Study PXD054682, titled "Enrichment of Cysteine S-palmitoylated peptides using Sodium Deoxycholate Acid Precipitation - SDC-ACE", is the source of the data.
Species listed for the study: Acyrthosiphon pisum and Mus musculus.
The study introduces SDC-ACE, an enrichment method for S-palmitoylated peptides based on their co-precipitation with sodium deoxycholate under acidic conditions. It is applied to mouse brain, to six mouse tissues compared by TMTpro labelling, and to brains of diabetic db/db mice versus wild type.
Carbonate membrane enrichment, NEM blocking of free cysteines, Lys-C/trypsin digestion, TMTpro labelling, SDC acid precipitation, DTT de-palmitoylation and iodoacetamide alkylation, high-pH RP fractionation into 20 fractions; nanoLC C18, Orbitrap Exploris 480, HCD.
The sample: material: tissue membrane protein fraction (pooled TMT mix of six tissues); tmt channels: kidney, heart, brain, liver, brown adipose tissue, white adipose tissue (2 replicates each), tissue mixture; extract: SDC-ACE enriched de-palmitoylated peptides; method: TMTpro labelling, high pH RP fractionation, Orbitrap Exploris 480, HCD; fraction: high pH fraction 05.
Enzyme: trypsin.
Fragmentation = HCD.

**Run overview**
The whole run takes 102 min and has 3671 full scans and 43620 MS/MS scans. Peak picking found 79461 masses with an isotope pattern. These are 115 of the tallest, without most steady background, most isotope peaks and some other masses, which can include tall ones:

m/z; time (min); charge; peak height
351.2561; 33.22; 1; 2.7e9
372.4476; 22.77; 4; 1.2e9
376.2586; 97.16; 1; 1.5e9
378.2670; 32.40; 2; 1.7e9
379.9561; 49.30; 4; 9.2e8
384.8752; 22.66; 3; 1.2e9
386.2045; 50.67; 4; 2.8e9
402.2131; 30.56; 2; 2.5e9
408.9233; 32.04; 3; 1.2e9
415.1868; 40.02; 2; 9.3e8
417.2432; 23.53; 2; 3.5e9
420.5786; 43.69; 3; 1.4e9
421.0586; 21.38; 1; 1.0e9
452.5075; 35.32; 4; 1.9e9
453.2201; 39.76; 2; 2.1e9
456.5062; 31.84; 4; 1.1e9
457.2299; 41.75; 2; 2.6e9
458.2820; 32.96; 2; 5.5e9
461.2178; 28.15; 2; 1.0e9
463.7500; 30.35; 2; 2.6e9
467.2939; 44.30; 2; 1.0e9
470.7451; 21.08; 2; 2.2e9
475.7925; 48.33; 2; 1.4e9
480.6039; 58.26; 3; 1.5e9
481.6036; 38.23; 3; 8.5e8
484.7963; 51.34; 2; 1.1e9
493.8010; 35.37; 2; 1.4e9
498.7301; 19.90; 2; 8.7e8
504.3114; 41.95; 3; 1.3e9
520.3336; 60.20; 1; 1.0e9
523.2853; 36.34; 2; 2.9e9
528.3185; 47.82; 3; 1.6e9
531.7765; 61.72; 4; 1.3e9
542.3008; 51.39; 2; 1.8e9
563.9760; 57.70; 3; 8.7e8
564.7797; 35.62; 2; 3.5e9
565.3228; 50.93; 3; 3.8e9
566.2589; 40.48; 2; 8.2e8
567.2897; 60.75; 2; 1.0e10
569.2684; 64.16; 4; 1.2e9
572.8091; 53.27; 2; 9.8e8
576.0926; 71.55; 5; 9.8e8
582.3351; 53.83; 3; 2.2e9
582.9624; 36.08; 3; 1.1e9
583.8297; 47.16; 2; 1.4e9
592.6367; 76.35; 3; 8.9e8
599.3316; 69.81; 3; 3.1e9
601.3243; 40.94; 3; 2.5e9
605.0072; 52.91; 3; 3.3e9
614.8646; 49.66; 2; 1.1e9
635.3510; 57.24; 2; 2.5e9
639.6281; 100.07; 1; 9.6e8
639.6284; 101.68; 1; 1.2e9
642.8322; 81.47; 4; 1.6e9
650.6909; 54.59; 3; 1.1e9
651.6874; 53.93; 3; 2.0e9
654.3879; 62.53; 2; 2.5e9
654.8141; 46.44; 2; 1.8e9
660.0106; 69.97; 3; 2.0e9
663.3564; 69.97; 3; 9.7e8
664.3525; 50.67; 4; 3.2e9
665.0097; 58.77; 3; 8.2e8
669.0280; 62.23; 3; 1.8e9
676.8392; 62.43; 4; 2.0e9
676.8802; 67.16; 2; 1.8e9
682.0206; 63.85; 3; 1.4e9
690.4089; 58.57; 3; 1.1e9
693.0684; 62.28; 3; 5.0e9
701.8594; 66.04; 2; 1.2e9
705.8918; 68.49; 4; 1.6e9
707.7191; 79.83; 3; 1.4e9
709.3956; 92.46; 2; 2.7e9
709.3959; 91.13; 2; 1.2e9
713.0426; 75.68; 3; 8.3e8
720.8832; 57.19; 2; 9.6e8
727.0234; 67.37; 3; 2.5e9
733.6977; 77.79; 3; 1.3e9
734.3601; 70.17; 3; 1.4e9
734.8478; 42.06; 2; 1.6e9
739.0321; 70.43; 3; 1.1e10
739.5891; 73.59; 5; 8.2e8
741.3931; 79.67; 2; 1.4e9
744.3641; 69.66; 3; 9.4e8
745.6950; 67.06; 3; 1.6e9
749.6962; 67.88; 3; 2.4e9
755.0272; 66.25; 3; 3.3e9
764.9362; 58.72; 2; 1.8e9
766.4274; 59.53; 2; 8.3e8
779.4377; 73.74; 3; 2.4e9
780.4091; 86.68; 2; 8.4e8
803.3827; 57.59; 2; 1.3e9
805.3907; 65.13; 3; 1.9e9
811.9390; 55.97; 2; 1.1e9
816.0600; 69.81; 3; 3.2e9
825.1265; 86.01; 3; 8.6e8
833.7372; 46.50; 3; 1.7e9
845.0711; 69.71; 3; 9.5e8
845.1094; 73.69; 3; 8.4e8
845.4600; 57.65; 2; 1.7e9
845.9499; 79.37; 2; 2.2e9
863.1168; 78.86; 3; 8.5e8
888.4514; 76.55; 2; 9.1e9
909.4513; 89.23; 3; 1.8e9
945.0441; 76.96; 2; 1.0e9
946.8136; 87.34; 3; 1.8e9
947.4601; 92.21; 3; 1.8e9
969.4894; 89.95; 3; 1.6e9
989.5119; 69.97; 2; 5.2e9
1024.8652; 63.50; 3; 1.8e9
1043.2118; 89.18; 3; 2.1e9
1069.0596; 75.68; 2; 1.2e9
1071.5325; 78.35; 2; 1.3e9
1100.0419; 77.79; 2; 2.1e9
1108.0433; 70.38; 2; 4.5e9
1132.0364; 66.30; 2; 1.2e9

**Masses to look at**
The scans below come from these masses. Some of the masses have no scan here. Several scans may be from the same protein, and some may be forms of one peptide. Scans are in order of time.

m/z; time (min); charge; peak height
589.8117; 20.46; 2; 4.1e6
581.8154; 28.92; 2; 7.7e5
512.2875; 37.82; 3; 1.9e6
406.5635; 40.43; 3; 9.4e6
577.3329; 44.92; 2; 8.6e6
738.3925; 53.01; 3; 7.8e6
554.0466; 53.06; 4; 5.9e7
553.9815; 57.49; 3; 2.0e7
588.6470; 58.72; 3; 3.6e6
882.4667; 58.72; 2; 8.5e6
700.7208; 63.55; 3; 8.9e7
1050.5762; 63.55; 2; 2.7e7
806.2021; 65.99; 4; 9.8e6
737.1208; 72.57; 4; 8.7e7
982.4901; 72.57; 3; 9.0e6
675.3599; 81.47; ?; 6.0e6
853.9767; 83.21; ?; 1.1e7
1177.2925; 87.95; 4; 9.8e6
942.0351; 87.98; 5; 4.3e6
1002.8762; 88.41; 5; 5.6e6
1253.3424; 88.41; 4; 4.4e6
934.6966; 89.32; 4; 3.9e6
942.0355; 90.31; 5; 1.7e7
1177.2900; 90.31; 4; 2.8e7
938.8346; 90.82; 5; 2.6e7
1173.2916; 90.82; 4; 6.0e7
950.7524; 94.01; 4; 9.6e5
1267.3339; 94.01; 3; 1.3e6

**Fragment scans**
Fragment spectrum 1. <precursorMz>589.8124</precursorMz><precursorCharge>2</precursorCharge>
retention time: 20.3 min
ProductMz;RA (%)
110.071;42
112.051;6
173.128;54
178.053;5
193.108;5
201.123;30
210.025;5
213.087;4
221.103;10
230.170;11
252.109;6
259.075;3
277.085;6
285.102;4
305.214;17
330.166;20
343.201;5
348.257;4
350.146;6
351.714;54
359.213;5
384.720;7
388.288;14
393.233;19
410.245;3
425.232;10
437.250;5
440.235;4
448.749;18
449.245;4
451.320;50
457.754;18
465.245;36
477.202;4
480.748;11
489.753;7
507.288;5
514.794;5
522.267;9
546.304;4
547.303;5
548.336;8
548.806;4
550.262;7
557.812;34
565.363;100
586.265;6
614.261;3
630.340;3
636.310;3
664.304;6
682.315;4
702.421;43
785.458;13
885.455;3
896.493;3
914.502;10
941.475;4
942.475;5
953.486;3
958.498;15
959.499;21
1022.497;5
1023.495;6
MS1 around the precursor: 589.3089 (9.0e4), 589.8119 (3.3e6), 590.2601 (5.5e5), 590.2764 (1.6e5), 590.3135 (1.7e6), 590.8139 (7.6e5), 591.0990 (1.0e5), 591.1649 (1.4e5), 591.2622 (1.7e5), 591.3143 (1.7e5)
Sequences that fit:
1) TVEM[+15.9949]HNK[+304.2071]: 98%
Source protein: Hexokinase-1 (Hk1, P17710)
Peak annotations:
  110.071 H immonium
  173.128 a2+
  201.123 b2+
  252.109 int(HN)
  259.075 int(EM[+15.9949]-H2O)
  277.085 int(EM[+15.9949])
  285.102 int(M[+15.9949]H)
  305.214 tag ion
  330.166 b3+
  393.233 y4-CH4SO++
  425.232 y4++
  451.320 y1+
  457.754 y5-CH4SO++
  477.202 b4+
  480.748 y5-H2O++
  489.753 y5++
  548.336 y2-NH3+
  550.262 b5-CH4SO+
  557.812 precursor-CH4SO++
  565.363 y2+
  586.265 a5+
  614.261 b5+
  664.304 b6-CH4SO+
  702.421 y3+
  785.458 y4-CH4SO+
  914.502 y5-CH4SO+

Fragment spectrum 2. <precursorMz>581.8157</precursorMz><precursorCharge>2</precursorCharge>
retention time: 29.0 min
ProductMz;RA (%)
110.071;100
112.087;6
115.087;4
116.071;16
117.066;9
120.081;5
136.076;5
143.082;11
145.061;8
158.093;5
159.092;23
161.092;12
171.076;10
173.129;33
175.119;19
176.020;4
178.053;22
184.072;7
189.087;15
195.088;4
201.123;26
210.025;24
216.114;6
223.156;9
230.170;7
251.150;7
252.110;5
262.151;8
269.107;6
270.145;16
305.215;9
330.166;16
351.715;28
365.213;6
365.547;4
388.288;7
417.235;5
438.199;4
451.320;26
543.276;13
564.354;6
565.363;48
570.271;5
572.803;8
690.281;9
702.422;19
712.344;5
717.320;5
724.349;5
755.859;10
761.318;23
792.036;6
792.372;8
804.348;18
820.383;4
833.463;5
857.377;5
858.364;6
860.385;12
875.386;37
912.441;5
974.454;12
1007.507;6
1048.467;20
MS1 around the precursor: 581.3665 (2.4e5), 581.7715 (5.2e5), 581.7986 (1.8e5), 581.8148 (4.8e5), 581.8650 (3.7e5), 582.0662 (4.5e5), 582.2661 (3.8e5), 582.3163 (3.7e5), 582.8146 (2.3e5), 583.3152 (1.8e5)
Compared with scan 1, the neutral mass is about 15.99 Da lighter. Recurring here: scan 1's b2+, b3+, y1+, y2+ and y3+. Shifted by that mass, divided by the ion's charge: scan 1's y4++ to 417.235.
Sequences that fit:
1) TVEMHNK[+304.2071]: 98%
Source protein: Hexokinase-1 (Hk1, P17710)
Peak annotations:
  110.071 H immonium
  173.129 a2+
  201.123 b2+
  305.215 tag ion
  330.166 b3+
  417.235 y4++
  451.320 y1+
  565.363 y2+
  572.803 precursor-H2O++
  702.422 y3+
  833.463 y4+

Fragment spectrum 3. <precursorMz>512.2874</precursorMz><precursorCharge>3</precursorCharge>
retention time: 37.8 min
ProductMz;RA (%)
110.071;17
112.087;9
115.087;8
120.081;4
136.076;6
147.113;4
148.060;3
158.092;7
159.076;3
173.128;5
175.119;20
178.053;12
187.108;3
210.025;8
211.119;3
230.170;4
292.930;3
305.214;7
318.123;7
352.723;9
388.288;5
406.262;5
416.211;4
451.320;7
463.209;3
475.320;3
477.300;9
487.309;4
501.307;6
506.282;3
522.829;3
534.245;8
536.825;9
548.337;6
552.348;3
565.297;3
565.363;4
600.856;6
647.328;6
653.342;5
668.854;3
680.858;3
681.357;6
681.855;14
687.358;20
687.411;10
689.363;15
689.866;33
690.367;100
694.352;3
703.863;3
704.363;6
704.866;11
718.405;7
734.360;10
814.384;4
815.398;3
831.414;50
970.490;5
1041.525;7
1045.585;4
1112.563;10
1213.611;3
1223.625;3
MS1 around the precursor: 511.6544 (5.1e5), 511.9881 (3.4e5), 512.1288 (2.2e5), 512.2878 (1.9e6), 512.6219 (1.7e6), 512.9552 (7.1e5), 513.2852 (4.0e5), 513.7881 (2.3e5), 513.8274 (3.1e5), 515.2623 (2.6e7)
Sequences that fit:
1) [+304.2071]-TAARPSLAQC[+57.0215]R: 99%
Source protein: Kinesin-like protein KIFC3 (Kifc3, O35231)
Peak annotations:
  112.087 R-NH3 immonium
  158.092 y1-NH3+
  175.119 y1+
  305.214 tag ion
  318.123 y2-NH3+
  352.723 b4++
  406.262 b1+
  416.211 y7++
  463.209 y3+
  477.300 b2+
  501.307 b7++
  506.282 precursor-H2O+++
  534.245 y4+
  536.825 b8++
  548.337 b3+
  565.297 y10++
  600.856 b9++
  647.328 y5+
  687.411 b4-NH3+
  734.360 y6+
  814.384 y7-NH3+
  831.414 y7+
  970.490 y8-NH3+
  1041.525 y9-NH3+
  1112.563 y10-NH3+

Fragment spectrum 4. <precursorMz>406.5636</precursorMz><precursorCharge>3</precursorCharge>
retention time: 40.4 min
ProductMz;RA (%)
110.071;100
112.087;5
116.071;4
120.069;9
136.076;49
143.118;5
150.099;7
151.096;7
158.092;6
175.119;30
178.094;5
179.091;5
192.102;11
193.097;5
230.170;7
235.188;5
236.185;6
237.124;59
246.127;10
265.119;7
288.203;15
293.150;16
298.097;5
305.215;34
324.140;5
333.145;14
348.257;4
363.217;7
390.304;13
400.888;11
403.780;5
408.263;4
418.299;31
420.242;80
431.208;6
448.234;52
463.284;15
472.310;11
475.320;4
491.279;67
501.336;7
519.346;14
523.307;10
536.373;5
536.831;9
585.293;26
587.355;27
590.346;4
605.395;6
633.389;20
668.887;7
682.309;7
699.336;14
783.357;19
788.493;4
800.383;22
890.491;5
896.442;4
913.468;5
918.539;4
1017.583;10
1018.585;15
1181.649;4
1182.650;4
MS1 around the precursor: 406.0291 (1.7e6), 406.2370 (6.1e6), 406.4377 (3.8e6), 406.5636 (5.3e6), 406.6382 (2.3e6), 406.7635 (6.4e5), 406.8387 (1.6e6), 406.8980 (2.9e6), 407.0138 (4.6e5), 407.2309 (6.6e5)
Sequences that fit:
1) [+304.2071]-LTNHC[+57.0215]LR: 99%
Source protein: FERM domain containing 5 (Frmd5, A0A1D5RLQ6)
Peak annotations:
  110.071 H immonium
  112.087 R-NH3 immonium
  158.092 y1-NH3+
  175.119 y1+
  288.203 y2+
  293.150 y4++
  298.097 int(HC[+57.0215])
  305.215 tag ion
  390.304 a1+
  400.888 precursor-NH3+++
  418.299 b1+
  431.208 y3-NH3+
  448.234 y3+
  501.336 b2-H2O+
  519.346 b2+
  585.293 y4+
  605.395 a3+
  633.389 b3+
  682.309 y5-NH3+
  699.336 y5+
  783.357 y6-NH3+
  800.383 y6+

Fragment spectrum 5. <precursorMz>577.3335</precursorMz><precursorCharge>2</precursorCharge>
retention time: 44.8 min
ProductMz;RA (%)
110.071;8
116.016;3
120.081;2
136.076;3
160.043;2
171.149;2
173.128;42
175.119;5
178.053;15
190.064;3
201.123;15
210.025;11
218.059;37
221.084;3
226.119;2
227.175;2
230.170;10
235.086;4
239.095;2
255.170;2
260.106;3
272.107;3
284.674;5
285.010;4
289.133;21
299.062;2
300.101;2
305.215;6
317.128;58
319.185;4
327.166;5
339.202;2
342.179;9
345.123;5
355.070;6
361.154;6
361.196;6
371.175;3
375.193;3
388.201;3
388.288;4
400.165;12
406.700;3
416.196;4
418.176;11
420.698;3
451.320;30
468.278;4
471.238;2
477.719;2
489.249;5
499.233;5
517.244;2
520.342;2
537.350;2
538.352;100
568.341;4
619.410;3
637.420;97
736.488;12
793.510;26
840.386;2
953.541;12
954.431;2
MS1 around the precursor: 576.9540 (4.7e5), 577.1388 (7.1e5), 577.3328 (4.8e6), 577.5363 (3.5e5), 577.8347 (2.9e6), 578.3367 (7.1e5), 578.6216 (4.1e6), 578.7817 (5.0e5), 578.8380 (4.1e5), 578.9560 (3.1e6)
Sequences that fit:
1) TVC[+57.0215]GVVSK[+304.2071]: 99%
Source protein: Hexokinase-1 (Hk1, P17710)
Peak annotations:
  173.128 a2+
  190.064 int(C[+57.0215]G-CO)
  201.123 b2+
  218.059 int(C[+57.0215]G)
  260.106 int(VC[+57.0215])
  305.215 tag ion
  317.128 int(VC[+57.0215]G)
  361.154 b3+
  400.165 b4-H2O+
  416.196 int(VC[+57.0215]GV)
  418.176 b4+
  451.320 y1+
  489.249 a5+
  499.233 b5-H2O+
  517.244 b5+
  520.342 y2-H2O+
  538.352 y2+
  619.410 y3-H2O+
  637.420 y3+
  736.488 y4+
  793.510 y5+
  953.541 y6+

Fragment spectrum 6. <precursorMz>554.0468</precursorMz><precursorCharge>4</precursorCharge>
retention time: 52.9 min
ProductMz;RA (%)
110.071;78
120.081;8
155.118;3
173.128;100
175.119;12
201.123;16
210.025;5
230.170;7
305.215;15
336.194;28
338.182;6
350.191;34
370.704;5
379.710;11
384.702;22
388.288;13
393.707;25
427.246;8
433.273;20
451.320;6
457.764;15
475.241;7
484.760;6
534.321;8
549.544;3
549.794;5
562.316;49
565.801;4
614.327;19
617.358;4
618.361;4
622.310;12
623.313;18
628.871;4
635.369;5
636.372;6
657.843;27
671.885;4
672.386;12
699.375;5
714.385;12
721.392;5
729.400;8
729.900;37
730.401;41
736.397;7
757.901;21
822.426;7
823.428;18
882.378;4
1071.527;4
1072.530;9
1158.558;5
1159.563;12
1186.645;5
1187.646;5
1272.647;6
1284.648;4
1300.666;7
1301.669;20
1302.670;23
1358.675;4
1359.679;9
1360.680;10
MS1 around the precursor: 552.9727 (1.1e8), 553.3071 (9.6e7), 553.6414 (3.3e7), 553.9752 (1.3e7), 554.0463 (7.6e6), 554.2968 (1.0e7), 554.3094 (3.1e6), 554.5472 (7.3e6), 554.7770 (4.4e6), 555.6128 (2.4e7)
Sequences that fit:
1) [+304.2071]-QEHSISPTDFC[+57.0215]RK[+304.2071]: 99%
Source protein: Mitochondrial Rho GTPase 1 (Rhot1, Q8BG51)
Peak annotations:
  110.071 H immonium
  120.081 F immonium
  305.215 tag ion
  338.182 int(HSI)
  350.191 b3++
  384.702 b4-H2O++
  393.707 b4++
  433.273 b1+
  451.320 y1+
  457.764 y4++
  484.760 b6-H2O++
  534.321 a2+
  549.544 precursor-H2O++++
  549.794 precursor-NH3++++
  562.316 b2+
  565.801 y6++
  614.327 y7++
  657.843 y8++
  699.375 b3+
  714.385 y9++
  757.901 y10++

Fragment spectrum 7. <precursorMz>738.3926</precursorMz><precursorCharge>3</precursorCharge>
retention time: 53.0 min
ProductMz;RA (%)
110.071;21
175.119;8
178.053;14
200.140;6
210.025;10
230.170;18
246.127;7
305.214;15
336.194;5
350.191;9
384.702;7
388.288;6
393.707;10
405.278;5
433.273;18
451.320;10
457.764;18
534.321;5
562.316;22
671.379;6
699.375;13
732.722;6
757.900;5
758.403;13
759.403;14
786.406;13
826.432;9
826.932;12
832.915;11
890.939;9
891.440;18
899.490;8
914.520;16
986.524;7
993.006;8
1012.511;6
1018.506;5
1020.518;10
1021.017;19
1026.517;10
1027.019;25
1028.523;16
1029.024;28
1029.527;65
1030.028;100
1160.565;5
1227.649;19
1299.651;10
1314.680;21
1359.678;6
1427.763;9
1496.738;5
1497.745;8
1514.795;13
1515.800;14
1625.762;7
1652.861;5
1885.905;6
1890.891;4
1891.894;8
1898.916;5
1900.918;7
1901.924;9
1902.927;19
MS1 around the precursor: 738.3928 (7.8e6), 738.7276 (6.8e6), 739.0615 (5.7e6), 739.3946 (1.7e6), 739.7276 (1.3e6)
The same neutral mass as scan 6, in a different charge state and at about the same time. Shared peaks include that scan's b1+, b2+, b3+, b3++, b4++, y1+, y4++ and y10++.
Sequences that fit:
1) [+304.2071]-QEHSISPTDFC[+57.0215]RK[+304.2071]: 99%
Source protein: Mitochondrial Rho GTPase 1 (Rhot1, Q8BG51)
Peak annotations:
  110.071 H immonium
  305.214 tag ion
  350.191 b3++
  384.702 b4-H2O++
  393.707 b4++
  405.278 a1+
  433.273 b1+
  451.320 y1+
  457.764 y4++
  534.321 a2+
  562.316 b2+
  671.379 a3+
  699.375 b3+
  732.722 precursor-NH3+++
  757.900 y10++
  786.406 b4+
  826.432 y11++
  826.932 y11++ isotope
  899.490 b5+
  914.520 y4+
  986.524 b6+
  1012.511 y5-NH3+
  1227.649 y7+
  1299.651 b9+
  1314.680 y8+
  1427.763 y9+
  1514.795 y10+
  1515.800 y10+ isotope

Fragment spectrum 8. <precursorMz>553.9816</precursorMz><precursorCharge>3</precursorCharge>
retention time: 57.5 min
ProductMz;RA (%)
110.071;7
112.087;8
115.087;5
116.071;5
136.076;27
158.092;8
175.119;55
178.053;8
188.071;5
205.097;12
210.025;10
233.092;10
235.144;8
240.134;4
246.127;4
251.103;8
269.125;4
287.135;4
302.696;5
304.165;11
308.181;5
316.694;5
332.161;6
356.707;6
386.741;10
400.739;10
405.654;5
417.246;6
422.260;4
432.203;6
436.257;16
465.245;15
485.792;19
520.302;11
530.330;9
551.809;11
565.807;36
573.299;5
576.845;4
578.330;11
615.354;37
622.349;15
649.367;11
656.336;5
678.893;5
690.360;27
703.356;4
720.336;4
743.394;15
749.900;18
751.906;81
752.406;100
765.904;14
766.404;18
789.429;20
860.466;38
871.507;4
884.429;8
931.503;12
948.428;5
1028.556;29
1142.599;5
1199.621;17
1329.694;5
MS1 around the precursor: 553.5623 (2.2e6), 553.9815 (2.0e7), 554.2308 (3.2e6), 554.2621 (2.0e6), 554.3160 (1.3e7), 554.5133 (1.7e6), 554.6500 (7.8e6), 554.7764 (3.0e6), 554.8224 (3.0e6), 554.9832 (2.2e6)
Sequences that fit:
1) [+304.2071]-RGNPAAVC[+57.0215]LLER: 99%
Source protein: Phenazine biosynthesis-like domain-containing protein 2 (Pbld2, Q9CXN7) (or a close relative)
Peak annotations:
  112.087 R-NH3 immonium
  158.092 y1-NH3+
  175.119 y1+
  240.134 int(PAA)
  269.125 int(GNP)
  287.135 y2-NH3+
  304.165 y2+
  308.181 b3-NH3++
  316.694 b3++
  356.707 b4-NH3++
  400.739 b5++
  417.246 y3+
  436.257 b6++
  485.792 b7++
  530.330 y4+
  565.807 b8++
  615.354 b3-NH3+
  622.349 b9++
  678.893 b10++
  690.360 y5+
  789.429 y6+
  860.466 y7+
  871.507 b6+
  931.503 y8+
  1028.556 y9+
  1142.599 y10+
  1199.621 y11+

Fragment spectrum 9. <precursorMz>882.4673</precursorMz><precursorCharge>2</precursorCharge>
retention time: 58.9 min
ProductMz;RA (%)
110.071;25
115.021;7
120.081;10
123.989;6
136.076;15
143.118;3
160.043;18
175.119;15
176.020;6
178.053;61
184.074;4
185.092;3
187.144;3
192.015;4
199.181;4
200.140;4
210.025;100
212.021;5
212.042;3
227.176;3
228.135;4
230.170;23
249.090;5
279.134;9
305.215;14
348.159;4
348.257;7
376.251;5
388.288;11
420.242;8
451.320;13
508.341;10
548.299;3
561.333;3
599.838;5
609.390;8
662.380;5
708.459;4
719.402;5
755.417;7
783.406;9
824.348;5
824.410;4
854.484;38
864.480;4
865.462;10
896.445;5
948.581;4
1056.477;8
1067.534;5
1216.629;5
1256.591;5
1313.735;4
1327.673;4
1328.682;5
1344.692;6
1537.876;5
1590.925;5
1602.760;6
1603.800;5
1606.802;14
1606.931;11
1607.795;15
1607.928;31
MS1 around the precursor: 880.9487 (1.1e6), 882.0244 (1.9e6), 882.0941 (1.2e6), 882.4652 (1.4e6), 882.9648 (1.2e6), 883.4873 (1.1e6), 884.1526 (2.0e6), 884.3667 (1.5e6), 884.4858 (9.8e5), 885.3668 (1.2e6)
Sequences that fit:
1) [+304.2071]-DQGSGFC[+57.0215]VTGK[+304.2071]: 90%
Source protein: HBS1-like protein (Hbs1l, Q69ZS7)
Peak annotations:
  120.081 F immonium
  305.215 tag ion
  420.242 b1+
  451.320 y1+
  508.341 y2+
  548.299 b2+
  609.390 y3+
  708.459 y4+
  896.445 b6+
  1056.477 b7+
  1216.629 y9+
  1256.591 b9+
  1327.673 y10-NH3+
  1328.682 y10-NH3+ isotope
  1344.692 y10+

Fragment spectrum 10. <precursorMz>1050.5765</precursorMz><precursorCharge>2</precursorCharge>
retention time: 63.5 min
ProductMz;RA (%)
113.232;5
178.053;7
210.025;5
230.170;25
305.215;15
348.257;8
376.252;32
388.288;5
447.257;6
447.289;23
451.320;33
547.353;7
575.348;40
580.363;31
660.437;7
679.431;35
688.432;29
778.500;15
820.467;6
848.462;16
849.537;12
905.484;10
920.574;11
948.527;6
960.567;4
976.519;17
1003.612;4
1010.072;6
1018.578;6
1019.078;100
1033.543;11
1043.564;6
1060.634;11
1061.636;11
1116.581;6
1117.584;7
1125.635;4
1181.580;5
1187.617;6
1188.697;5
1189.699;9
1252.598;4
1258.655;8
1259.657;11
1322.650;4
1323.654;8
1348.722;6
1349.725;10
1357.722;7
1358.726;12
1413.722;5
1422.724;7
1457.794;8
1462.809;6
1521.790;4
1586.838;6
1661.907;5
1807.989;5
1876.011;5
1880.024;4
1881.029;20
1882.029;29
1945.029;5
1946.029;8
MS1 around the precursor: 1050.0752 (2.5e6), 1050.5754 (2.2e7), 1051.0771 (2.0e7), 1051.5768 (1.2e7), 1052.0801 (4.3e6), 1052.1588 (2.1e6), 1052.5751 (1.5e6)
Sequences that fit:
1) [+304.2071]-AAQLC[+57.0215]GAGM[+15.9949]AAVVEK[+304.2071]: 99%
Source protein: Hexokinase-1 (Hk1, P17710)
Peak annotations:
  305.215 tag ion
  348.257 a1+
  376.252 b1+
  447.289 b2+
  451.320 y1+
  547.353 a3+
  575.348 b3+
  580.363 y2+
  660.437 a4+
  679.431 y3+
  688.432 b4+
  778.500 y4+
  820.467 a5+
  848.462 b5+
  849.537 y5+
  905.484 b6+
  920.574 y6+
  948.527 a7+
  976.519 b7+
  1003.612 y7-CH4SO+
  1018.578 precursor-CH4SO++
  1033.543 b8+
  1060.634 y8-CH4SO+
  1061.636 y8-CH4SO+ isotope
  1116.581 b9-CH4SO+
  1117.584 b9-CH4SO+ isotope
  1187.617 b10-CH4SO+
  1188.697 y10-CH4SO+
  1258.655 b11-CH4SO+
  1259.657 b11-CH4SO+ isotope
  1322.650 b11+
  1348.722 y11-CH4SO+
  1349.725 y11-CH4SO+ isotope
  1357.722 b12-CH4SO+

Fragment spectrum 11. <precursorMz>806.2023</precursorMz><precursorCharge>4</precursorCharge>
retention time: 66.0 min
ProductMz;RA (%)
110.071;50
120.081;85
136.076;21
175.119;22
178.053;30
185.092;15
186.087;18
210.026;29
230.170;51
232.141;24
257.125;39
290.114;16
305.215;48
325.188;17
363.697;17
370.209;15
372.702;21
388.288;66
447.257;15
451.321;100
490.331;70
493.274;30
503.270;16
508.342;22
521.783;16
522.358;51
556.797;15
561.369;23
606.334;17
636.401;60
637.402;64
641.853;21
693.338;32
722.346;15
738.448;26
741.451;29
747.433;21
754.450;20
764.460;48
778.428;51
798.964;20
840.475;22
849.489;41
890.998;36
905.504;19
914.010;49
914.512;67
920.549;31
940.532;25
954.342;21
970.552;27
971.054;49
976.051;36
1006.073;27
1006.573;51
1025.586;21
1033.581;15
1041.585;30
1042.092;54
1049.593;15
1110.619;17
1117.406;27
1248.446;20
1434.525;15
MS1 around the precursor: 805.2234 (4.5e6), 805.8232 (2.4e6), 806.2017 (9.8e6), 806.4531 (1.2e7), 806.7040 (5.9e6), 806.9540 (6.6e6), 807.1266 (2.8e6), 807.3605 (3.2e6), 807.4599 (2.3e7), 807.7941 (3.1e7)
Sequences that fit:
1) GK[+304.2071]FTTSDVAAIETDK[+304.2071]EGVQNAK[+304.2071]: 99%
Source protein: Hexokinase-1 (Hk1, P17710)
Peak annotations:
  120.081 F immonium
  186.087 int(NA)
  305.215 tag ion
  451.321 y1+
  490.331 b2+
  522.358 y2+
  606.334 b9++
  636.401 y3+
  637.402 b3+
  641.853 b10++
  738.448 b4+
  741.451 y8++
  747.433 y4-NH3+
  764.460 y4+
  778.428 int(ETDK[+304.2071])
  798.964 y9++
  840.475 y10-H2O++
  849.489 y10++
  905.504 y11-NH3++
  914.010 y11++
  914.512 y11++ isotope
  920.549 y6+
  970.552 y12++
  971.054 y12++ isotope
  1006.073 y13++
  1006.573 y13++ isotope
  1041.585 y14++
  1042.092 y14++ isotope
  1049.593 y7+

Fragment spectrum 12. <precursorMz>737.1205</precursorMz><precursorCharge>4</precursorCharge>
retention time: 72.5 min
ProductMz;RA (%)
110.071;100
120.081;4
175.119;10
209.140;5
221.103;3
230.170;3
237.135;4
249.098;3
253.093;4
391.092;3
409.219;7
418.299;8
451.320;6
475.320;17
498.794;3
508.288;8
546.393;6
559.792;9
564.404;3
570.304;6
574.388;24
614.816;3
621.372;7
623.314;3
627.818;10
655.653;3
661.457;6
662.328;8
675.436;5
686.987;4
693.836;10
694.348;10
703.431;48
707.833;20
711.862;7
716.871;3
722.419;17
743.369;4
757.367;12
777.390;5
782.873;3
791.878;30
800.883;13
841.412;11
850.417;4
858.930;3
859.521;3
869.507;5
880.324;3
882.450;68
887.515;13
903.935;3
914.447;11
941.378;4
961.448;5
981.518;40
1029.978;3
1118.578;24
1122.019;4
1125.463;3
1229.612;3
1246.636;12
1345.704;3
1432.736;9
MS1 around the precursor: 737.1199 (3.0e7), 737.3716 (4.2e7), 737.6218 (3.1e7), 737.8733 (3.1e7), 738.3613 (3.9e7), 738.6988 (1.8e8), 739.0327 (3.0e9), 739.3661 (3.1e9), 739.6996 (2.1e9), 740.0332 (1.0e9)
Sequences that fit:
1) [+304.2071]-LGVEPSHDDC[+57.0215]VSVQHVC[+57.0215]TIVSFR: 99%
Source protein: Hexokinase-1 (Hk1, P17710)
Peak annotations:
  110.071 H immonium
  120.081 F immonium
  175.119 y1+
  209.140 int(HV-CO)
  237.135 int(HV)
  253.093 int(HD)
  391.092 int(DDC[+57.0215])
  409.219 y3+
  418.299 b1+
  475.320 b2+
  508.288 y4+
  546.393 a3+
  559.792 y9++
  570.304 b8++
  574.388 b3+
  614.816 y10-H2O++
  621.372 y5+
  627.818 b9++
  655.653 b15+++
  675.436 a4+
  686.987 y17+++
  703.431 b4+
  707.833 b10++
  716.871 y12++
  722.419 y6+
  757.367 b11++
  791.878 b12-H2O++
  800.883 b12++
  841.412 b13-H2O++
  850.417 b13++
  859.521 a6+
  869.507 b6-H2O+
  882.450 y7+
  887.515 b6+
  903.935 y15++
  914.447 b14++
  961.448 y16++
  981.518 y8+
  1029.978 y17++
  1118.578 y9+
  1122.019 y19++
  1229.612 y10-NH3+
  1246.636 y10+
  1345.704 y11+
  1432.736 y12+

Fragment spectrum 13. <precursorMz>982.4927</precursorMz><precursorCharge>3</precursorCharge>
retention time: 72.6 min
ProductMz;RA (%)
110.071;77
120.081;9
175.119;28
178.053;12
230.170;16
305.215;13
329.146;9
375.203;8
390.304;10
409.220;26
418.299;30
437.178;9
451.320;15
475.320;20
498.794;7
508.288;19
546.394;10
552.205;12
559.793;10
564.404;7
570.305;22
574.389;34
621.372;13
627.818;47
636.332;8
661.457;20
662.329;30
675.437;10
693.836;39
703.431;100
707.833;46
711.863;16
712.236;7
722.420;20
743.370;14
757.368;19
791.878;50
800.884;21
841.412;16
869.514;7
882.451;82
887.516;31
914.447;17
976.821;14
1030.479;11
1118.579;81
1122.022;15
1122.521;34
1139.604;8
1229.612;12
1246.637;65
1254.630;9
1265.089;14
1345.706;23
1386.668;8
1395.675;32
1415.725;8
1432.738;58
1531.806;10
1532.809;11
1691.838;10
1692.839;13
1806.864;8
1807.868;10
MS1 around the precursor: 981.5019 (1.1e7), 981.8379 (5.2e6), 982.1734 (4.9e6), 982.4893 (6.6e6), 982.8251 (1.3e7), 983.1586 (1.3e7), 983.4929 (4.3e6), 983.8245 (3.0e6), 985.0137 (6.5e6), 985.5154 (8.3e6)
The same neutral mass as scan 12, at another charge and at about the same time. Recurring here: scan 12's y6+, y7+, y9+, y9++, y10+, y11+, y12+ and y19++.
Sequences that fit:
1) [+304.2071]-LGVEPSHDDC[+57.0215]VSVQHVC[+57.0215]TIVSFR: 99%
Source protein: Hexokinase-1 (Hk1, P17710)
Peak annotations:
  110.071 H immonium
  120.081 F immonium
  175.119 y1+
  305.215 tag ion
  390.304 a1+
  409.220 y3+
  418.299 b1+
  437.178 int(PSHD)
  475.320 b2+
  508.288 y4+
  546.394 a3+
  552.205 int(PSHDD)
  559.793 y9++
  570.305 b8++
  574.389 b3+
  621.372 y5+
  627.818 b9++
  675.437 a4+
  703.431 b4+
  707.833 b10++
  712.236 int(PSHDDC[+57.0215])
  722.420 y6+
  757.368 b11++
  791.878 b12-H2O++
  800.884 b12++
  841.412 b13-H2O++
  882.451 y7+
  887.516 b6+
  914.447 b14++
  976.821 precursor-NH3+++
  1118.579 y9+
  1122.022 y19++
  1122.521 y19++ isotope
  1139.604 b8+
  1229.612 y10-NH3+
  1246.637 y10+
  1254.630 b9+
  1345.706 y11+
  1432.738 y12+
  1531.806 y13+
  1532.809 y13+ isotope
  1691.838 y14+
  1692.839 y14+ isotope
  1806.864 y15+
  1807.868 y15+ isotope

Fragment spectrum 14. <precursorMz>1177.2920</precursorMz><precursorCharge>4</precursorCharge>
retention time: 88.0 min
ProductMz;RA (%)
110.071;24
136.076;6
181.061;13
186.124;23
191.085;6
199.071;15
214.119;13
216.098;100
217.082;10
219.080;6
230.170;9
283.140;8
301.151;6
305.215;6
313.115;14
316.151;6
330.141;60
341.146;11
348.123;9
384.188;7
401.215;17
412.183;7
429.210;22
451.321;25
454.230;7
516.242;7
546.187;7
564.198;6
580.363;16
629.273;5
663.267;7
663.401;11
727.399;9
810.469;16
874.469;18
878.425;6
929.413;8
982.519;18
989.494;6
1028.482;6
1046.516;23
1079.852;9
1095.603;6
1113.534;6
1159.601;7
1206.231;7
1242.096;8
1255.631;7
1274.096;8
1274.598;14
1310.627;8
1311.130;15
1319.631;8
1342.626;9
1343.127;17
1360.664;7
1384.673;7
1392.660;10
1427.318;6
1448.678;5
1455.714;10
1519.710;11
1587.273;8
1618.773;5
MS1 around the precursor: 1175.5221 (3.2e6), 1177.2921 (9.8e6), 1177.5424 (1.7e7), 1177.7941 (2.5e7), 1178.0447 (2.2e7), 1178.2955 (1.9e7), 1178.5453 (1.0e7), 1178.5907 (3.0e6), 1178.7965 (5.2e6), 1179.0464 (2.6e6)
Sequences that fit:
1) SQNVSMESEVYDTPENIVHGSGSQLFDHVAEC[+57.0215]LGDFM[+15.9949]EK[+304.2071]: 90%
Source protein: Hexokinase-1 (Hk1, P17710)
Peak annotations:
  110.071 H immonium
  136.076 Y immonium
  186.124 int(NV-CO)
  191.085 int(SM-CO)
  199.071 b2-NH3+
  214.119 int(NV)
  216.098 b2+
  217.082 int(ES)
  219.080 int(SM)
  283.140 int(NVS-H2O)
  301.151 int(NVS)
  305.215 tag ion
  313.115 b3-NH3+
  316.151 int(SEV)
  330.141 b3+
  341.146 int(PEN)
  348.123 int(SME)
  401.215 a4+
  412.183 b4-NH3+
  429.210 b4+
  451.321 y1+
  454.230 int(PENI)
  516.242 b5+
  580.363 y2+
  629.273 b6-H2O+
  663.401 y3-CH4SO+
  727.399 y3+
  810.469 y4-CH4SO+
  874.469 y4+
  878.425 y12++
  982.519 y6-CH4SO+
  989.494 y5+
  1046.516 y6+
  1095.603 y7-CH4SO+
  1159.601 y7+
  1242.096 y20-CH4SO++
  1255.631 y8-CH4SO+
  1274.096 y20++
  1274.598 y20++ isotope
  1310.627 y21-CH4SO++
  1311.130 y21-CH4SO++ isotope
  1319.631 y8+
  1342.626 y21++
  1343.127 y21++ isotope
  1384.673 y9-CH4SO+
  1448.678 y9+
  1455.714 y10-CH4SO+
  1519.710 y10+
  1618.773 y11+

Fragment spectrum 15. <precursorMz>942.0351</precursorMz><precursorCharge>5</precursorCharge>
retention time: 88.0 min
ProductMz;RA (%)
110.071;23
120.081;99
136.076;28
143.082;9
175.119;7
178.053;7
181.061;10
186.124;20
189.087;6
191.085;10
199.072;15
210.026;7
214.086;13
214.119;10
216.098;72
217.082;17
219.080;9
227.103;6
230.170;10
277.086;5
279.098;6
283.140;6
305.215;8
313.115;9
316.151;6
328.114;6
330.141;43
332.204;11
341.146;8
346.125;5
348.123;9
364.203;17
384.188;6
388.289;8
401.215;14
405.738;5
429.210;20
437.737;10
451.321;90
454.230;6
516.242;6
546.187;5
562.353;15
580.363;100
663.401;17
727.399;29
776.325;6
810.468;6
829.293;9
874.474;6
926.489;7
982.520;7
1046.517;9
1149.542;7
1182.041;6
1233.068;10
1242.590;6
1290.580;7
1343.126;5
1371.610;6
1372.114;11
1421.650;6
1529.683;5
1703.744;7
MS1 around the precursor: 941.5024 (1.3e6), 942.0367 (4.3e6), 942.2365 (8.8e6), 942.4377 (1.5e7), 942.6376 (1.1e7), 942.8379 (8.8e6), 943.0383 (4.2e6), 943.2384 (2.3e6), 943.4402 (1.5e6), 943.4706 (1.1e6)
The same neutral mass as scan 14, in a different charge state and at about the same time. The peaks in common include scan 14's b3+, b4+, b5+, y1+, y2+, y3+, y4+ and y6+.
Sequences that fit:
1) SQNVSMESEVYDTPENIVHGSGSQLFDHVAEC[+57.0215]LGDFM[+15.9949]EK[+304.2071]: 90%
Source protein: Hexokinase-1 (Hk1, P17710)
Peak annotations:
  110.071 H immonium
  120.081 F immonium
  136.076 Y immonium
  186.124 int(NV-CO)
  189.087 int(ES-CO)
  191.085 int(SM-CO)
  199.072 b2-NH3+
  214.119 int(NV)
  216.098 b2+
  217.082 int(ES)
  219.080 int(SM)
  227.103 int(PE)
  277.086 int(M[+15.9949]E)
  279.098 int(YD)
  305.215 tag ion
  313.115 b3-NH3+
  316.151 int(SEV)
  328.114 int(ESE-H2O)
  330.141 b3+
  332.204 y3-CH4SO++
  341.146 int(PEN)
  346.125 int(ESE)
  348.123 int(SME)
  364.203 y3++
  401.215 a4+
  405.738 y4-CH4SO++
  429.210 b4+
  437.737 y4++
  451.321 y1+
  454.230 int(PENI)
  516.242 b5+
  562.353 y2-H2O+
  580.363 y2+
  663.401 y3-CH4SO+
  727.399 y3+
  776.325 b7+
  810.468 y4-CH4SO+
  874.474 y4+
  982.520 y6-CH4SO+
  1046.517 y6+

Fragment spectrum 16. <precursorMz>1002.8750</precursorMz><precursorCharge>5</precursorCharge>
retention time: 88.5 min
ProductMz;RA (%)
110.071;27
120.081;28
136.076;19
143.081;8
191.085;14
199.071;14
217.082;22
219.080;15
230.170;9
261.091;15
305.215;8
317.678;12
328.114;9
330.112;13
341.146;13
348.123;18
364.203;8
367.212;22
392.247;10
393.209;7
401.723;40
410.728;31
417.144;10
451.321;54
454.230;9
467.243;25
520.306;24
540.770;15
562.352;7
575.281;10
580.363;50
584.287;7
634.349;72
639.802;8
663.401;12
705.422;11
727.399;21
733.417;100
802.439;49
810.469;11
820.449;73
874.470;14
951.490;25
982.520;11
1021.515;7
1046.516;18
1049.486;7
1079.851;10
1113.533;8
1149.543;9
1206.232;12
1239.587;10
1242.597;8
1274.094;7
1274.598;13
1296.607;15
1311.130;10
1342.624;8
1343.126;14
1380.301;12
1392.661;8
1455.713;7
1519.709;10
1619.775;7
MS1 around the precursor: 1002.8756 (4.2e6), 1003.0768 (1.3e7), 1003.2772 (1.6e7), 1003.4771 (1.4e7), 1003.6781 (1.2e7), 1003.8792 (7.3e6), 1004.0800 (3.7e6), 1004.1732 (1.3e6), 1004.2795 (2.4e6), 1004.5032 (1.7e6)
Compared with scan 15, the neutral mass is about 304.20 Da heavier. Recurring here: scan 15's y1+, y2+, y3+, y3++, y4+ and y6+. Shifted by that mass: scan 15's b2+ to 520.306, b3+ to 634.349, b4+ to 733.417, b5+ to 820.449.
Sequences that fit:
1) [+304.2071]-SQNVSMESEVYDTPENIVHGSGSQLFDHVAEC[+57.0215]LGDFM[+15.9949]EK[+304.2071]: 90%
Source protein: Hexokinase-1 (Hk1, P17710)
Peak annotations:
  110.071 H immonium
  120.081 F immonium
  136.076 Y immonium
  191.085 int(SM-CO)
  199.071 int(ES-H2O)
  217.082 int(ES)
  219.080 int(SM)
  261.091 int(ME)
  305.215 tag ion
  330.112 int(SME-H2O)
  341.146 int(PEN)
  348.123 int(SME)
  364.203 y3++
  392.247 b1+
  451.321 y1+
  454.230 int(PENI)
  520.306 b2+
  562.352 y2-H2O+
  580.363 y2+
  634.349 b3+
  663.401 y3-CH4SO+
  705.422 a4+
  727.399 y3+
  733.417 b4+
  802.439 b5-H2O+
  810.469 y4-CH4SO+
  820.449 b5+
  874.470 y4+
  951.490 b6+
  982.520 y6-CH4SO+
  1046.516 y6+
  1274.094 y20++
  1274.598 y20++ isotope
  1296.607 b9+
  1342.624 y21++
  1343.126 y21++ isotope
  1455.713 y10-CH4SO+
  1519.709 y10+

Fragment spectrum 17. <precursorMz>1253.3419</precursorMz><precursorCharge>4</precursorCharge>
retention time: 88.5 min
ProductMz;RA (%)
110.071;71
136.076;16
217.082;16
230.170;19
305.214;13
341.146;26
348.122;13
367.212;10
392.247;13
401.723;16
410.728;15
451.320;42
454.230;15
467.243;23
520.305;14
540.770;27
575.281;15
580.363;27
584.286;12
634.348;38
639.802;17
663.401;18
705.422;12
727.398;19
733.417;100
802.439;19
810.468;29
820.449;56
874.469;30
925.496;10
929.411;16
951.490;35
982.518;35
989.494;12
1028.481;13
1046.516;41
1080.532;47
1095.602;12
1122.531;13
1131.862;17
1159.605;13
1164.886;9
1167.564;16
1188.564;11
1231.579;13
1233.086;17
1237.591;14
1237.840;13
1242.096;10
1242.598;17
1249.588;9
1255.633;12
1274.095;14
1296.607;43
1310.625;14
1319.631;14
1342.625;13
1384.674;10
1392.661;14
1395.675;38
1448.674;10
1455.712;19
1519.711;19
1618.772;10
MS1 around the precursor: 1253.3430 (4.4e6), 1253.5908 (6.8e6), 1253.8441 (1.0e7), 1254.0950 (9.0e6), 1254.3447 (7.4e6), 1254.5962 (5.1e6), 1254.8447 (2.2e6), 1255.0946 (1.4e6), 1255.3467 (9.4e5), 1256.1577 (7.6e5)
Same neutral mass as scan 16, in a different charge state and at about the same time. The peaks in common include scan 16's y1+, y2+, y3+, y4+, y6+, y10+, y20++ and y21++.
Sequences that fit:
1) [+304.2071]-SQNVSMESEVYDTPENIVHGSGSQLFDHVAEC[+57.0215]LGDFM[+15.9949]EK[+304.2071]: 99%
Source protein: Hexokinase-1 (Hk1, P17710)
Peak annotations:
  110.071 H immonium
  136.076 Y immonium
  217.082 int(ES)
  305.214 tag ion
  341.146 int(PEN)
  348.122 int(SME)
  392.247 b1+
  451.320 y1+
  454.230 int(PENI)
  520.305 b2+
  580.363 y2+
  634.348 b3+
  663.401 y3-CH4SO+
  705.422 a4+
  727.398 y3+
  733.417 b4+
  802.439 b5-H2O+
  810.468 y4-CH4SO+
  820.449 b5+
  874.469 y4+
  925.496 y5-CH4SO+
  951.490 b6+
  982.518 y6-CH4SO+
  989.494 y5+
  1046.516 y6+
  1080.532 b7+
  1095.602 y7-CH4SO+
  1159.605 y7+
  1167.564 b8+
  1242.096 y20-CH4SO++
  1242.598 y20-CH4SO++ isotope
  1255.633 y8-CH4SO+
  1274.095 y20++
  1296.607 b9+
  1310.625 y21-CH4SO++
  1319.631 y8+
  1342.625 y21++
  1384.674 y9-CH4SO+
  1395.675 b10+
  1448.674 y9+
  1455.712 y10-CH4SO+
  1519.711 y10+
  1618.772 y11+

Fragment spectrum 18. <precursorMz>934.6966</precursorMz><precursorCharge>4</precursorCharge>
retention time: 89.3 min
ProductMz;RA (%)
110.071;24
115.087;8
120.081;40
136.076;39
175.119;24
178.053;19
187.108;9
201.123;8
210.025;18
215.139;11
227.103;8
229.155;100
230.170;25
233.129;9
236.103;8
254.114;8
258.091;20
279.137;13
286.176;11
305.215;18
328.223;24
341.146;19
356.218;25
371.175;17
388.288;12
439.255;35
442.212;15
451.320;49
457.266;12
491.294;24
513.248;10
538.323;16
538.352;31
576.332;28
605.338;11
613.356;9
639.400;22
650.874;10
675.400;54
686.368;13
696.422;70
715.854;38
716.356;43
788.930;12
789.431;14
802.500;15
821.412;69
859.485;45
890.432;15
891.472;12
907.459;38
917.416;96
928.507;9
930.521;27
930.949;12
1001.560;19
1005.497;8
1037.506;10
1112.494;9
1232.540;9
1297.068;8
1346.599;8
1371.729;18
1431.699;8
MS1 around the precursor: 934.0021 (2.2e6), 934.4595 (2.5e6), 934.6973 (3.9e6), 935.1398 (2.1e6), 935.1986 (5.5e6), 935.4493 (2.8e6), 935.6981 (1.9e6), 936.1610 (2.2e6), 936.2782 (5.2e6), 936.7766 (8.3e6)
Sequences that fit:
1) [+304.2071]-AAEVPSSVVEDC[+57.0215]DNVVTGGDPFYDRFPWFR: 60%
Source protein: Kinesin-like protein KIF1A (Kif1a, P33173), if the peptide is right
Peak annotations:
  120.081 F immonium
  136.076 Y immonium
  175.119 y1+
  286.176 int(SVV)
  305.215 tag ion
  576.332 b3+
  675.400 b4+
  715.854 y10++
  716.356 y10++ isotope
  859.485 b6+
  928.507 b7-H2O+
  1005.497 y7-H2O+

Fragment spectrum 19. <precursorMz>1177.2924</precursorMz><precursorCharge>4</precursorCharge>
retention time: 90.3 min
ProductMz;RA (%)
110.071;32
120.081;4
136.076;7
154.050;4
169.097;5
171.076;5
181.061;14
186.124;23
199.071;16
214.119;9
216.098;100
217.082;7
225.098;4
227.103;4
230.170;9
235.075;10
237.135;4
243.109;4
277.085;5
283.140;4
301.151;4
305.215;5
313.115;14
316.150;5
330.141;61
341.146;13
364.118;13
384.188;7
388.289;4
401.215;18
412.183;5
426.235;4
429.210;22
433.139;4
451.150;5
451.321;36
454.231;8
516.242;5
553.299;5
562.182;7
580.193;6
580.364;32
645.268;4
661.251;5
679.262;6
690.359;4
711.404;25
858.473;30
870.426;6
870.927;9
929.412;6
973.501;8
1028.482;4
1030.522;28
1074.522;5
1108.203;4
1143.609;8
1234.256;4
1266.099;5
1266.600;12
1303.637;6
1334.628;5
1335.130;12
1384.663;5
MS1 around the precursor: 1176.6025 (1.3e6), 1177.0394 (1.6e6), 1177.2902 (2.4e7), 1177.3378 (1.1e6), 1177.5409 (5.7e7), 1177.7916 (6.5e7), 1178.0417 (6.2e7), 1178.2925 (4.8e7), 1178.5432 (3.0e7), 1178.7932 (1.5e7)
The same neutral mass as scan 15, at another charge, but 2 min later. A modification may sit on another residue here, which would move the fragments between the two sites. Shared peaks include scan 15's b2+, b3+, b4+, b5+, y1+ and y2+.
Sequences that fit:
1) SQNVSM[+15.9949]ESEVYDTPENIVHGSGSQLFDHVAEC[+57.0215]LGDFMEK[+304.2071]: 90%
Source protein: Hexokinase-1 (Hk1, P17710)
Peak annotations:
  110.071 H immonium
  120.081 F immonium
  136.076 Y immonium
  186.124 int(NV-CO)
  199.071 b2-NH3+
  214.119 int(NV)
  216.098 b2+
  217.082 int(ES)
  227.103 int(PE)
  235.075 int(SM[+15.9949])
  237.135 int(VH)
  243.109 int(QN)
  277.085 int(M[+15.9949]E)
  283.140 int(NVS-H2O)
  301.151 int(NVS)
  305.215 tag ion
  313.115 b3-NH3+
  316.150 int(SEV)
  330.141 b3+
  341.146 int(PEN)
  364.118 int(SM[+15.9949]E)
  401.215 a4+
  412.183 b4-NH3+
  429.210 b4+
  451.150 int(SM[+15.9949]ES)
  451.321 y1+
  454.231 int(PENI)
  516.242 b5+
  553.299 int(PENIV)
  580.364 y2+
  645.268 b6-H2O+
  690.359 int(PENIVH)
  711.404 y3+
  858.473 y4+
  870.426 y12++
  870.927 y12++ isotope
  973.501 y5+
  1030.522 y6+
  1143.609 y7+
  1266.099 y20++
  1266.600 y20++ isotope
  1303.637 y8+
  1334.628 y21++
  1335.130 y21++ isotope

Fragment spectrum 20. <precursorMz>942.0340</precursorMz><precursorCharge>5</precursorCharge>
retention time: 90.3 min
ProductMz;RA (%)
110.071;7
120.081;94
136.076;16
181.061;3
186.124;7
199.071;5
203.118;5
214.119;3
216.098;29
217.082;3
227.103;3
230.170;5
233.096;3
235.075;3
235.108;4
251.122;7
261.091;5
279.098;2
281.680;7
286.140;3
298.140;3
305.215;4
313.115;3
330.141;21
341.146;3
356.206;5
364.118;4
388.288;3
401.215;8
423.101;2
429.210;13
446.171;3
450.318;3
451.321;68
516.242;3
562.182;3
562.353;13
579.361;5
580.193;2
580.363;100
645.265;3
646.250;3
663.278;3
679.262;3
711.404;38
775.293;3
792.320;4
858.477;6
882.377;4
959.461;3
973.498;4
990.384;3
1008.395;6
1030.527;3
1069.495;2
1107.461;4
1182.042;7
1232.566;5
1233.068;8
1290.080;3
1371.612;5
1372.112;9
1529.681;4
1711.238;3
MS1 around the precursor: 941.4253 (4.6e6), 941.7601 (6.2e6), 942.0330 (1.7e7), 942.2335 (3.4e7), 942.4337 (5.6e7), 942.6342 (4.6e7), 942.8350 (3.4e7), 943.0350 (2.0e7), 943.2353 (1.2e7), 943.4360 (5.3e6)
The same neutral mass as scan 14, in a different charge state, but 2 min later. A modification may sit on another residue here, which would move the fragments between the two sites. Recurring here: that scan's b2+, b3+, b4+, b5+, y1+ and y2+.
Sequences that fit:
1) SQNVSM[+15.9949]ESEVYDTPENIVHGSGSQLFDHVAEC[+57.0215]LGDFMEK[+304.2071]: 90%
Source protein: Hexokinase-1 (Hk1, P17710)
Peak annotations:
  110.071 H immonium
  120.081 F immonium
  136.076 Y immonium
  186.124 int(NV-CO)
  199.071 b2-NH3+
  214.119 int(NV)
  216.098 b2+
  217.082 int(ES)
  227.103 int(PE)
  233.096 int(ME-CO)
  235.075 int(SM[+15.9949])
  261.091 int(ME)
  279.098 int(YD)
  281.680 y2-H2O++
  286.140 int(LGD)
  305.215 tag ion
  313.115 b3-NH3+
  330.141 b3+
  341.146 int(PEN)
  356.206 y3++
  364.118 int(SM[+15.9949]E)
  401.215 a4+
  429.210 b4+
  446.171 int(C[+57.0215]LGD)
  451.321 y1+
  516.242 b5+
  562.353 y2-H2O+
  580.363 y2+
  645.265 b6-H2O+
  646.250 b6-NH3+
  663.278 b6+
  711.404 y3+
  775.293 b7-NH3+
  792.320 b7+
  858.477 y4+
  973.498 y5+
  990.384 b9-H2O+
  1008.395 b9+
  1030.527 y6+
  1107.461 b10+

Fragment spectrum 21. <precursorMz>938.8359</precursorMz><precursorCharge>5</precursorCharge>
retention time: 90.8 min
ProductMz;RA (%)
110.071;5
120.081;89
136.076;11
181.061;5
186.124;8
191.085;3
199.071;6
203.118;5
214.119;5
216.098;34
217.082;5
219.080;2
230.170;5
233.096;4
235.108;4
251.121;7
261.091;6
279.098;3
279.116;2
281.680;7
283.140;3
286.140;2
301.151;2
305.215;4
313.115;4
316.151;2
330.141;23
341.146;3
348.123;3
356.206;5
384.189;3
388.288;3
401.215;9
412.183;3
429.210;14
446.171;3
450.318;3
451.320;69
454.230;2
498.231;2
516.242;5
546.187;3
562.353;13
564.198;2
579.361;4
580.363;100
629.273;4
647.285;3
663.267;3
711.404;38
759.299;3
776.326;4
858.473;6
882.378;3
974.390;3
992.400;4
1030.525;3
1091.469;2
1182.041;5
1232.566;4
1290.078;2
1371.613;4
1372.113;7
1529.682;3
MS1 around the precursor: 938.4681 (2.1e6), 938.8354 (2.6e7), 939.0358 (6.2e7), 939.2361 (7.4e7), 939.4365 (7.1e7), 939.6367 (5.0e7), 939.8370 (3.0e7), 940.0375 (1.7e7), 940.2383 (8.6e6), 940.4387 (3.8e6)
Against scan 20, the neutral mass is about 15.99 Da lighter. The peaks in common include that scan's b4+, b5+, y1+, y2+, y3+, y3++, y4+ and y6+. Shifted by that mass: that scan's b6+ to 647.285, b7+ to 776.326, b9+ to 992.400, b10+ to 1091.469.
Sequences that fit:
1) SQNVSMESEVYDTPENIVHGSGSQLFDHVAEC[+57.0215]LGDFMEK[+304.2071]: 90%
Source protein: Hexokinase-1 (Hk1, P17710)
Peak annotations:
  110.071 H immonium
  120.081 F immonium
  136.076 Y immonium
  186.124 int(NV-CO)
  191.085 int(SM-CO)
  199.071 b2-NH3+
  214.119 int(NV)
  216.098 b2+
  217.082 int(ES)
  219.080 int(SM)
  233.096 int(ME-CO)
  251.121 int(FM-CO)
  261.091 int(ME)
  279.098 int(YD)
  279.116 int(FM)
  281.680 y2-H2O++
  283.140 int(NVS-H2O)
  286.140 int(LGD)
  301.151 int(NVS)
  305.215 tag ion
  313.115 b3-NH3+
  316.151 int(SEV)
  330.141 b3+
  341.146 int(PEN)
  348.123 int(SME)
  356.206 y3++
  401.215 a4+
  412.183 b4-NH3+
  429.210 b4+
  446.171 int(C[+57.0215]LGD)
  451.320 y1+
  454.230 int(PENI)
  498.231 b5-H2O+
  516.242 b5+
  562.353 y2-H2O+
  580.363 y2+
  629.273 b6-H2O+
  647.285 b6+
  711.404 y3+
  759.299 b7-NH3+
  776.326 b7+
  858.473 y4+
  974.390 b9-H2O+
  992.400 b9+
  1030.525 y6+
  1091.469 b10+

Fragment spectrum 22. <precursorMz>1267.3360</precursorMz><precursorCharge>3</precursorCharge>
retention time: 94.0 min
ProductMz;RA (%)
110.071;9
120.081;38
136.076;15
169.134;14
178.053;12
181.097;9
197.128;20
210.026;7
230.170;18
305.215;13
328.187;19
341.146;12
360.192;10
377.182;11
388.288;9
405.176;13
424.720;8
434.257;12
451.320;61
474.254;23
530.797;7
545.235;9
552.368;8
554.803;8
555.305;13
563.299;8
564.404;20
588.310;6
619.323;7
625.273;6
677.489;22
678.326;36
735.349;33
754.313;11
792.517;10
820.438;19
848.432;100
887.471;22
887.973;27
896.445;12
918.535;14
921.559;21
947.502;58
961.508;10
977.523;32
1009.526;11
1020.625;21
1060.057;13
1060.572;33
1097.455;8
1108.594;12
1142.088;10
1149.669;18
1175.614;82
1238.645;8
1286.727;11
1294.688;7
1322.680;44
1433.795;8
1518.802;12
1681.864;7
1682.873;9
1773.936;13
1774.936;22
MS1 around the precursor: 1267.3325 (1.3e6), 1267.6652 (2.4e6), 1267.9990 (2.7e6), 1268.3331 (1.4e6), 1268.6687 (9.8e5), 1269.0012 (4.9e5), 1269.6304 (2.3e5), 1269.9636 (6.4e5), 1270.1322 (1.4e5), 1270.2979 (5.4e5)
Sequences that fit:
1) [+304.2071]-EEDGIVLDFPVYPTFPQDFHEVEDLIK[+304.2071]: 90%
Source protein: Phenazine biosynthesis-like domain-containing protein 2 (Pbld2, Q9CXN7)
Peak annotations:
  110.071 H immonium
  120.081 F immonium
  136.076 Y immonium
  169.134 int(PV-CO)
  197.128 int(PV)
  305.215 tag ion
  328.187 int(VLD)
  341.146 int(PQD)
  360.192 int(PVY)
  434.257 b1+
  451.320 y1+
  563.299 b2+
  564.404 y2+
  625.273 int(PQDFH)
  677.489 y3+
  678.326 b3+
  735.349 b4+
  754.313 int(PQDFHE)
  792.517 y4+
  820.438 a5+
  848.432 b5+
  887.471 y12++
  887.973 y12++ isotope
  921.559 y5+
  947.502 b6+
  1020.625 y6+
  1060.057 y15++
  1149.669 y7+
  1175.614 b8+
  1286.727 y8+
  1294.688 a9+
  1322.680 b9+
  1433.795 y9+
  1518.802 b11+
  1681.864 b12+
  1682.873 b12+ isotope
  1773.936 y12+
  1774.936 y12+ isotope

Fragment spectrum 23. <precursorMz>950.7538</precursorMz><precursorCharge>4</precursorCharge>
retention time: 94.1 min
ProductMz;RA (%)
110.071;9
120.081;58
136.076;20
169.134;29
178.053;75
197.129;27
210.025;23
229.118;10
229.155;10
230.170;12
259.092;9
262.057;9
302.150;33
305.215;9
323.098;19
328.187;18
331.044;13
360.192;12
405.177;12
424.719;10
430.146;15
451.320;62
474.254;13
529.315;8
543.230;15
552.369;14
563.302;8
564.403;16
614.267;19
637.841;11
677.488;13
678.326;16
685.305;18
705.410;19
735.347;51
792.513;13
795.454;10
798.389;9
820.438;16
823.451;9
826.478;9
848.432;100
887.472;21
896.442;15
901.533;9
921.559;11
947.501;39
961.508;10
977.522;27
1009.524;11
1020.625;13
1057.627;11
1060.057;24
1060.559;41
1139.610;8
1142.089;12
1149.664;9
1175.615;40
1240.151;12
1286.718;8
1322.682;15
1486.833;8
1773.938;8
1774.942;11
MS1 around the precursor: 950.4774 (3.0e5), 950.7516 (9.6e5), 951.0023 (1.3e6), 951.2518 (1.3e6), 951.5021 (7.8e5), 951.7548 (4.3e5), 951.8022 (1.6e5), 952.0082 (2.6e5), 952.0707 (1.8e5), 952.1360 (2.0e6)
The same neutral mass as scan 22, at another charge and at about the same time. Shared peaks include scan 22's y4+, y5+, y6+, y7+, y8+, y12+, y12++ and y15++.
Sequences that fit:
1) [+304.2071]-EEDGIVLDFPVYPTFPQDFHEVEDLIK[+304.2071]: 90%
Source protein: Phenazine biosynthesis-like domain-containing protein 2 (Pbld2, Q9CXN7)
Peak annotations:
  110.071 H immonium
  120.081 F immonium
  136.076 Y immonium
  169.134 int(PV-CO)
  197.129 int(PV)
  229.118 int(LD)
  305.215 tag ion
  328.187 int(VLD)
  360.192 int(PVY)
  451.320 y1+
  563.302 b2+
  564.403 y2+
  677.488 y3+
  678.326 b3+
  735.347 b4+
  792.513 y4+
  820.438 a5+
  848.432 b5+
  887.472 y12++
  921.559 y5+
  947.501 b6+
  1020.625 y6+
  1060.057 y15++
  1060.559 y15++ isotope
  1149.664 y7+
  1175.615 b8+
  1286.718 y8+
  1322.682 b9+
  1773.938 y12+
  1774.942 y12+ isotope

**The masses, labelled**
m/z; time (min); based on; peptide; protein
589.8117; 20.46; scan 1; TVEM[+15.9949]HNK[+304.2071]; Hk1
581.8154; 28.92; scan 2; TVEMHNK[+304.2071]; Hk1
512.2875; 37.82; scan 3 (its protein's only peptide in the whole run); [+304.2071]-TAARPSLAQC[+57.0215]R; Kifc3 (rests on one peptide)
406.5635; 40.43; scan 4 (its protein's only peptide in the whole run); [+304.2071]-LTNHC[+57.0215]LR; Frmd5 (rests on one peptide)
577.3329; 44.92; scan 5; TVC[+57.0215]GVVSK[+304.2071]; Hk1
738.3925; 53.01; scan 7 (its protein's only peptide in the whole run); [+304.2071]-QEHSISPTDFC[+57.0215]RK[+304.2071]; Rhot1 (rests on one peptide)
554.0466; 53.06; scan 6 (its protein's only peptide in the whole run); [+304.2071]-QEHSISPTDFC[+57.0215]RK[+304.2071]; Rhot1 (rests on one peptide)
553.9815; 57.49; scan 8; [+304.2071]-RGNPAAVC[+57.0215]LLER; Pbld2 (or a close relative)
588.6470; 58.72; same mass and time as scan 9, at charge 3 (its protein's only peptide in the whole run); [+304.2071]-DQGSGFC[+57.0215]VTGK[+304.2071]; Hbs1l (rests on one peptide)
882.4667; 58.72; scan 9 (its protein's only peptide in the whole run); [+304.2071]-DQGSGFC[+57.0215]VTGK[+304.2071]; Hbs1l (rests on one peptide)
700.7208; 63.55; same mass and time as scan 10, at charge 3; [+304.2071]-AAQLC[+57.0215]GAGM[+15.9949]AAVVEK[+304.2071]; Hk1
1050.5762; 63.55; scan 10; [+304.2071]-AAQLC[+57.0215]GAGM[+15.9949]AAVVEK[+304.2071]; Hk1
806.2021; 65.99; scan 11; GK[+304.2071]FTTSDVAAIETDK[+304.2071]EGVQNAK[+304.2071]; Hk1
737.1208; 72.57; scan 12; [+304.2071]-LGVEPSHDDC[+57.0215]VSVQHVC[+57.0215]TIVSFR; Hk1
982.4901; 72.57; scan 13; [+304.2071]-LGVEPSHDDC[+57.0215]VSVQHVC[+57.0215]TIVSFR; Hk1
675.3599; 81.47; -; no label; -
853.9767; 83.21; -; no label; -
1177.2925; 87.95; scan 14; SQNVSMESEVYDTPENIVHGSGSQLFDHVAEC[+57.0215]LGDFM[+15.9949]EK[+304.2071]; Hk1
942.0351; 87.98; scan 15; SQNVSMESEVYDTPENIVHGSGSQLFDHVAEC[+57.0215]LGDFM[+15.9949]EK[+304.2071]; Hk1
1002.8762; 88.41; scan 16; [+304.2071]-SQNVSMESEVYDTPENIVHGSGSQLFDHVAEC[+57.0215]LGDFM[+15.9949]EK[+304.2071]; Hk1
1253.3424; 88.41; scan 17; [+304.2071]-SQNVSMESEVYDTPENIVHGSGSQLFDHVAEC[+57.0215]LGDFM[+15.9949]EK[+304.2071]; Hk1
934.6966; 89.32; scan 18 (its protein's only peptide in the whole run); [+304.2071]-AAEVPSSVVEDC[+57.0215]DNVVTGGDPFYDRFPWFR (uncertain); Kif1a, if the peptide is right (rests on one peptide)
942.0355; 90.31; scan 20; SQNVSM[+15.9949]ESEVYDTPENIVHGSGSQLFDHVAEC[+57.0215]LGDFMEK[+304.2071]; Hk1
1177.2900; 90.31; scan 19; SQNVSM[+15.9949]ESEVYDTPENIVHGSGSQLFDHVAEC[+57.0215]LGDFMEK[+304.2071]; Hk1
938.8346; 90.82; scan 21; SQNVSMESEVYDTPENIVHGSGSQLFDHVAEC[+57.0215]LGDFMEK[+304.2071]; Hk1
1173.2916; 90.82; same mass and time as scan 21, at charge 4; SQNVSMESEVYDTPENIVHGSGSQLFDHVAEC[+57.0215]LGDFMEK[+304.2071]; Hk1
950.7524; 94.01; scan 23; [+304.2071]-EEDGIVLDFPVYPTFPQDFHEVEDLIK[+304.2071]; Pbld2
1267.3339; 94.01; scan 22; [+304.2071]-EEDGIVLDFPVYPTFPQDFHEVEDLIK[+304.2071]; Pbld2

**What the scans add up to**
- Scans 1, 2, 5, 10, 11, 12, 13, 14, 15, 16, 17, 19, 20 and 21: 6 peptides of Hexokinase-1 (Hk1, P17710). These scans cover residues 158-196, 388-409, 415-437, 608-614, 877-884 and 886-900 of its 974 residues.
- Scans 8, 22 and 23: 2 peptides of Phenazine biosynthesis-like domain-containing protein 2 (Pbld2, Q9CXN7). These scans cover residues 17-28 and 115-141 of its 288 residues. 1 of the peptides could also come from a close relative.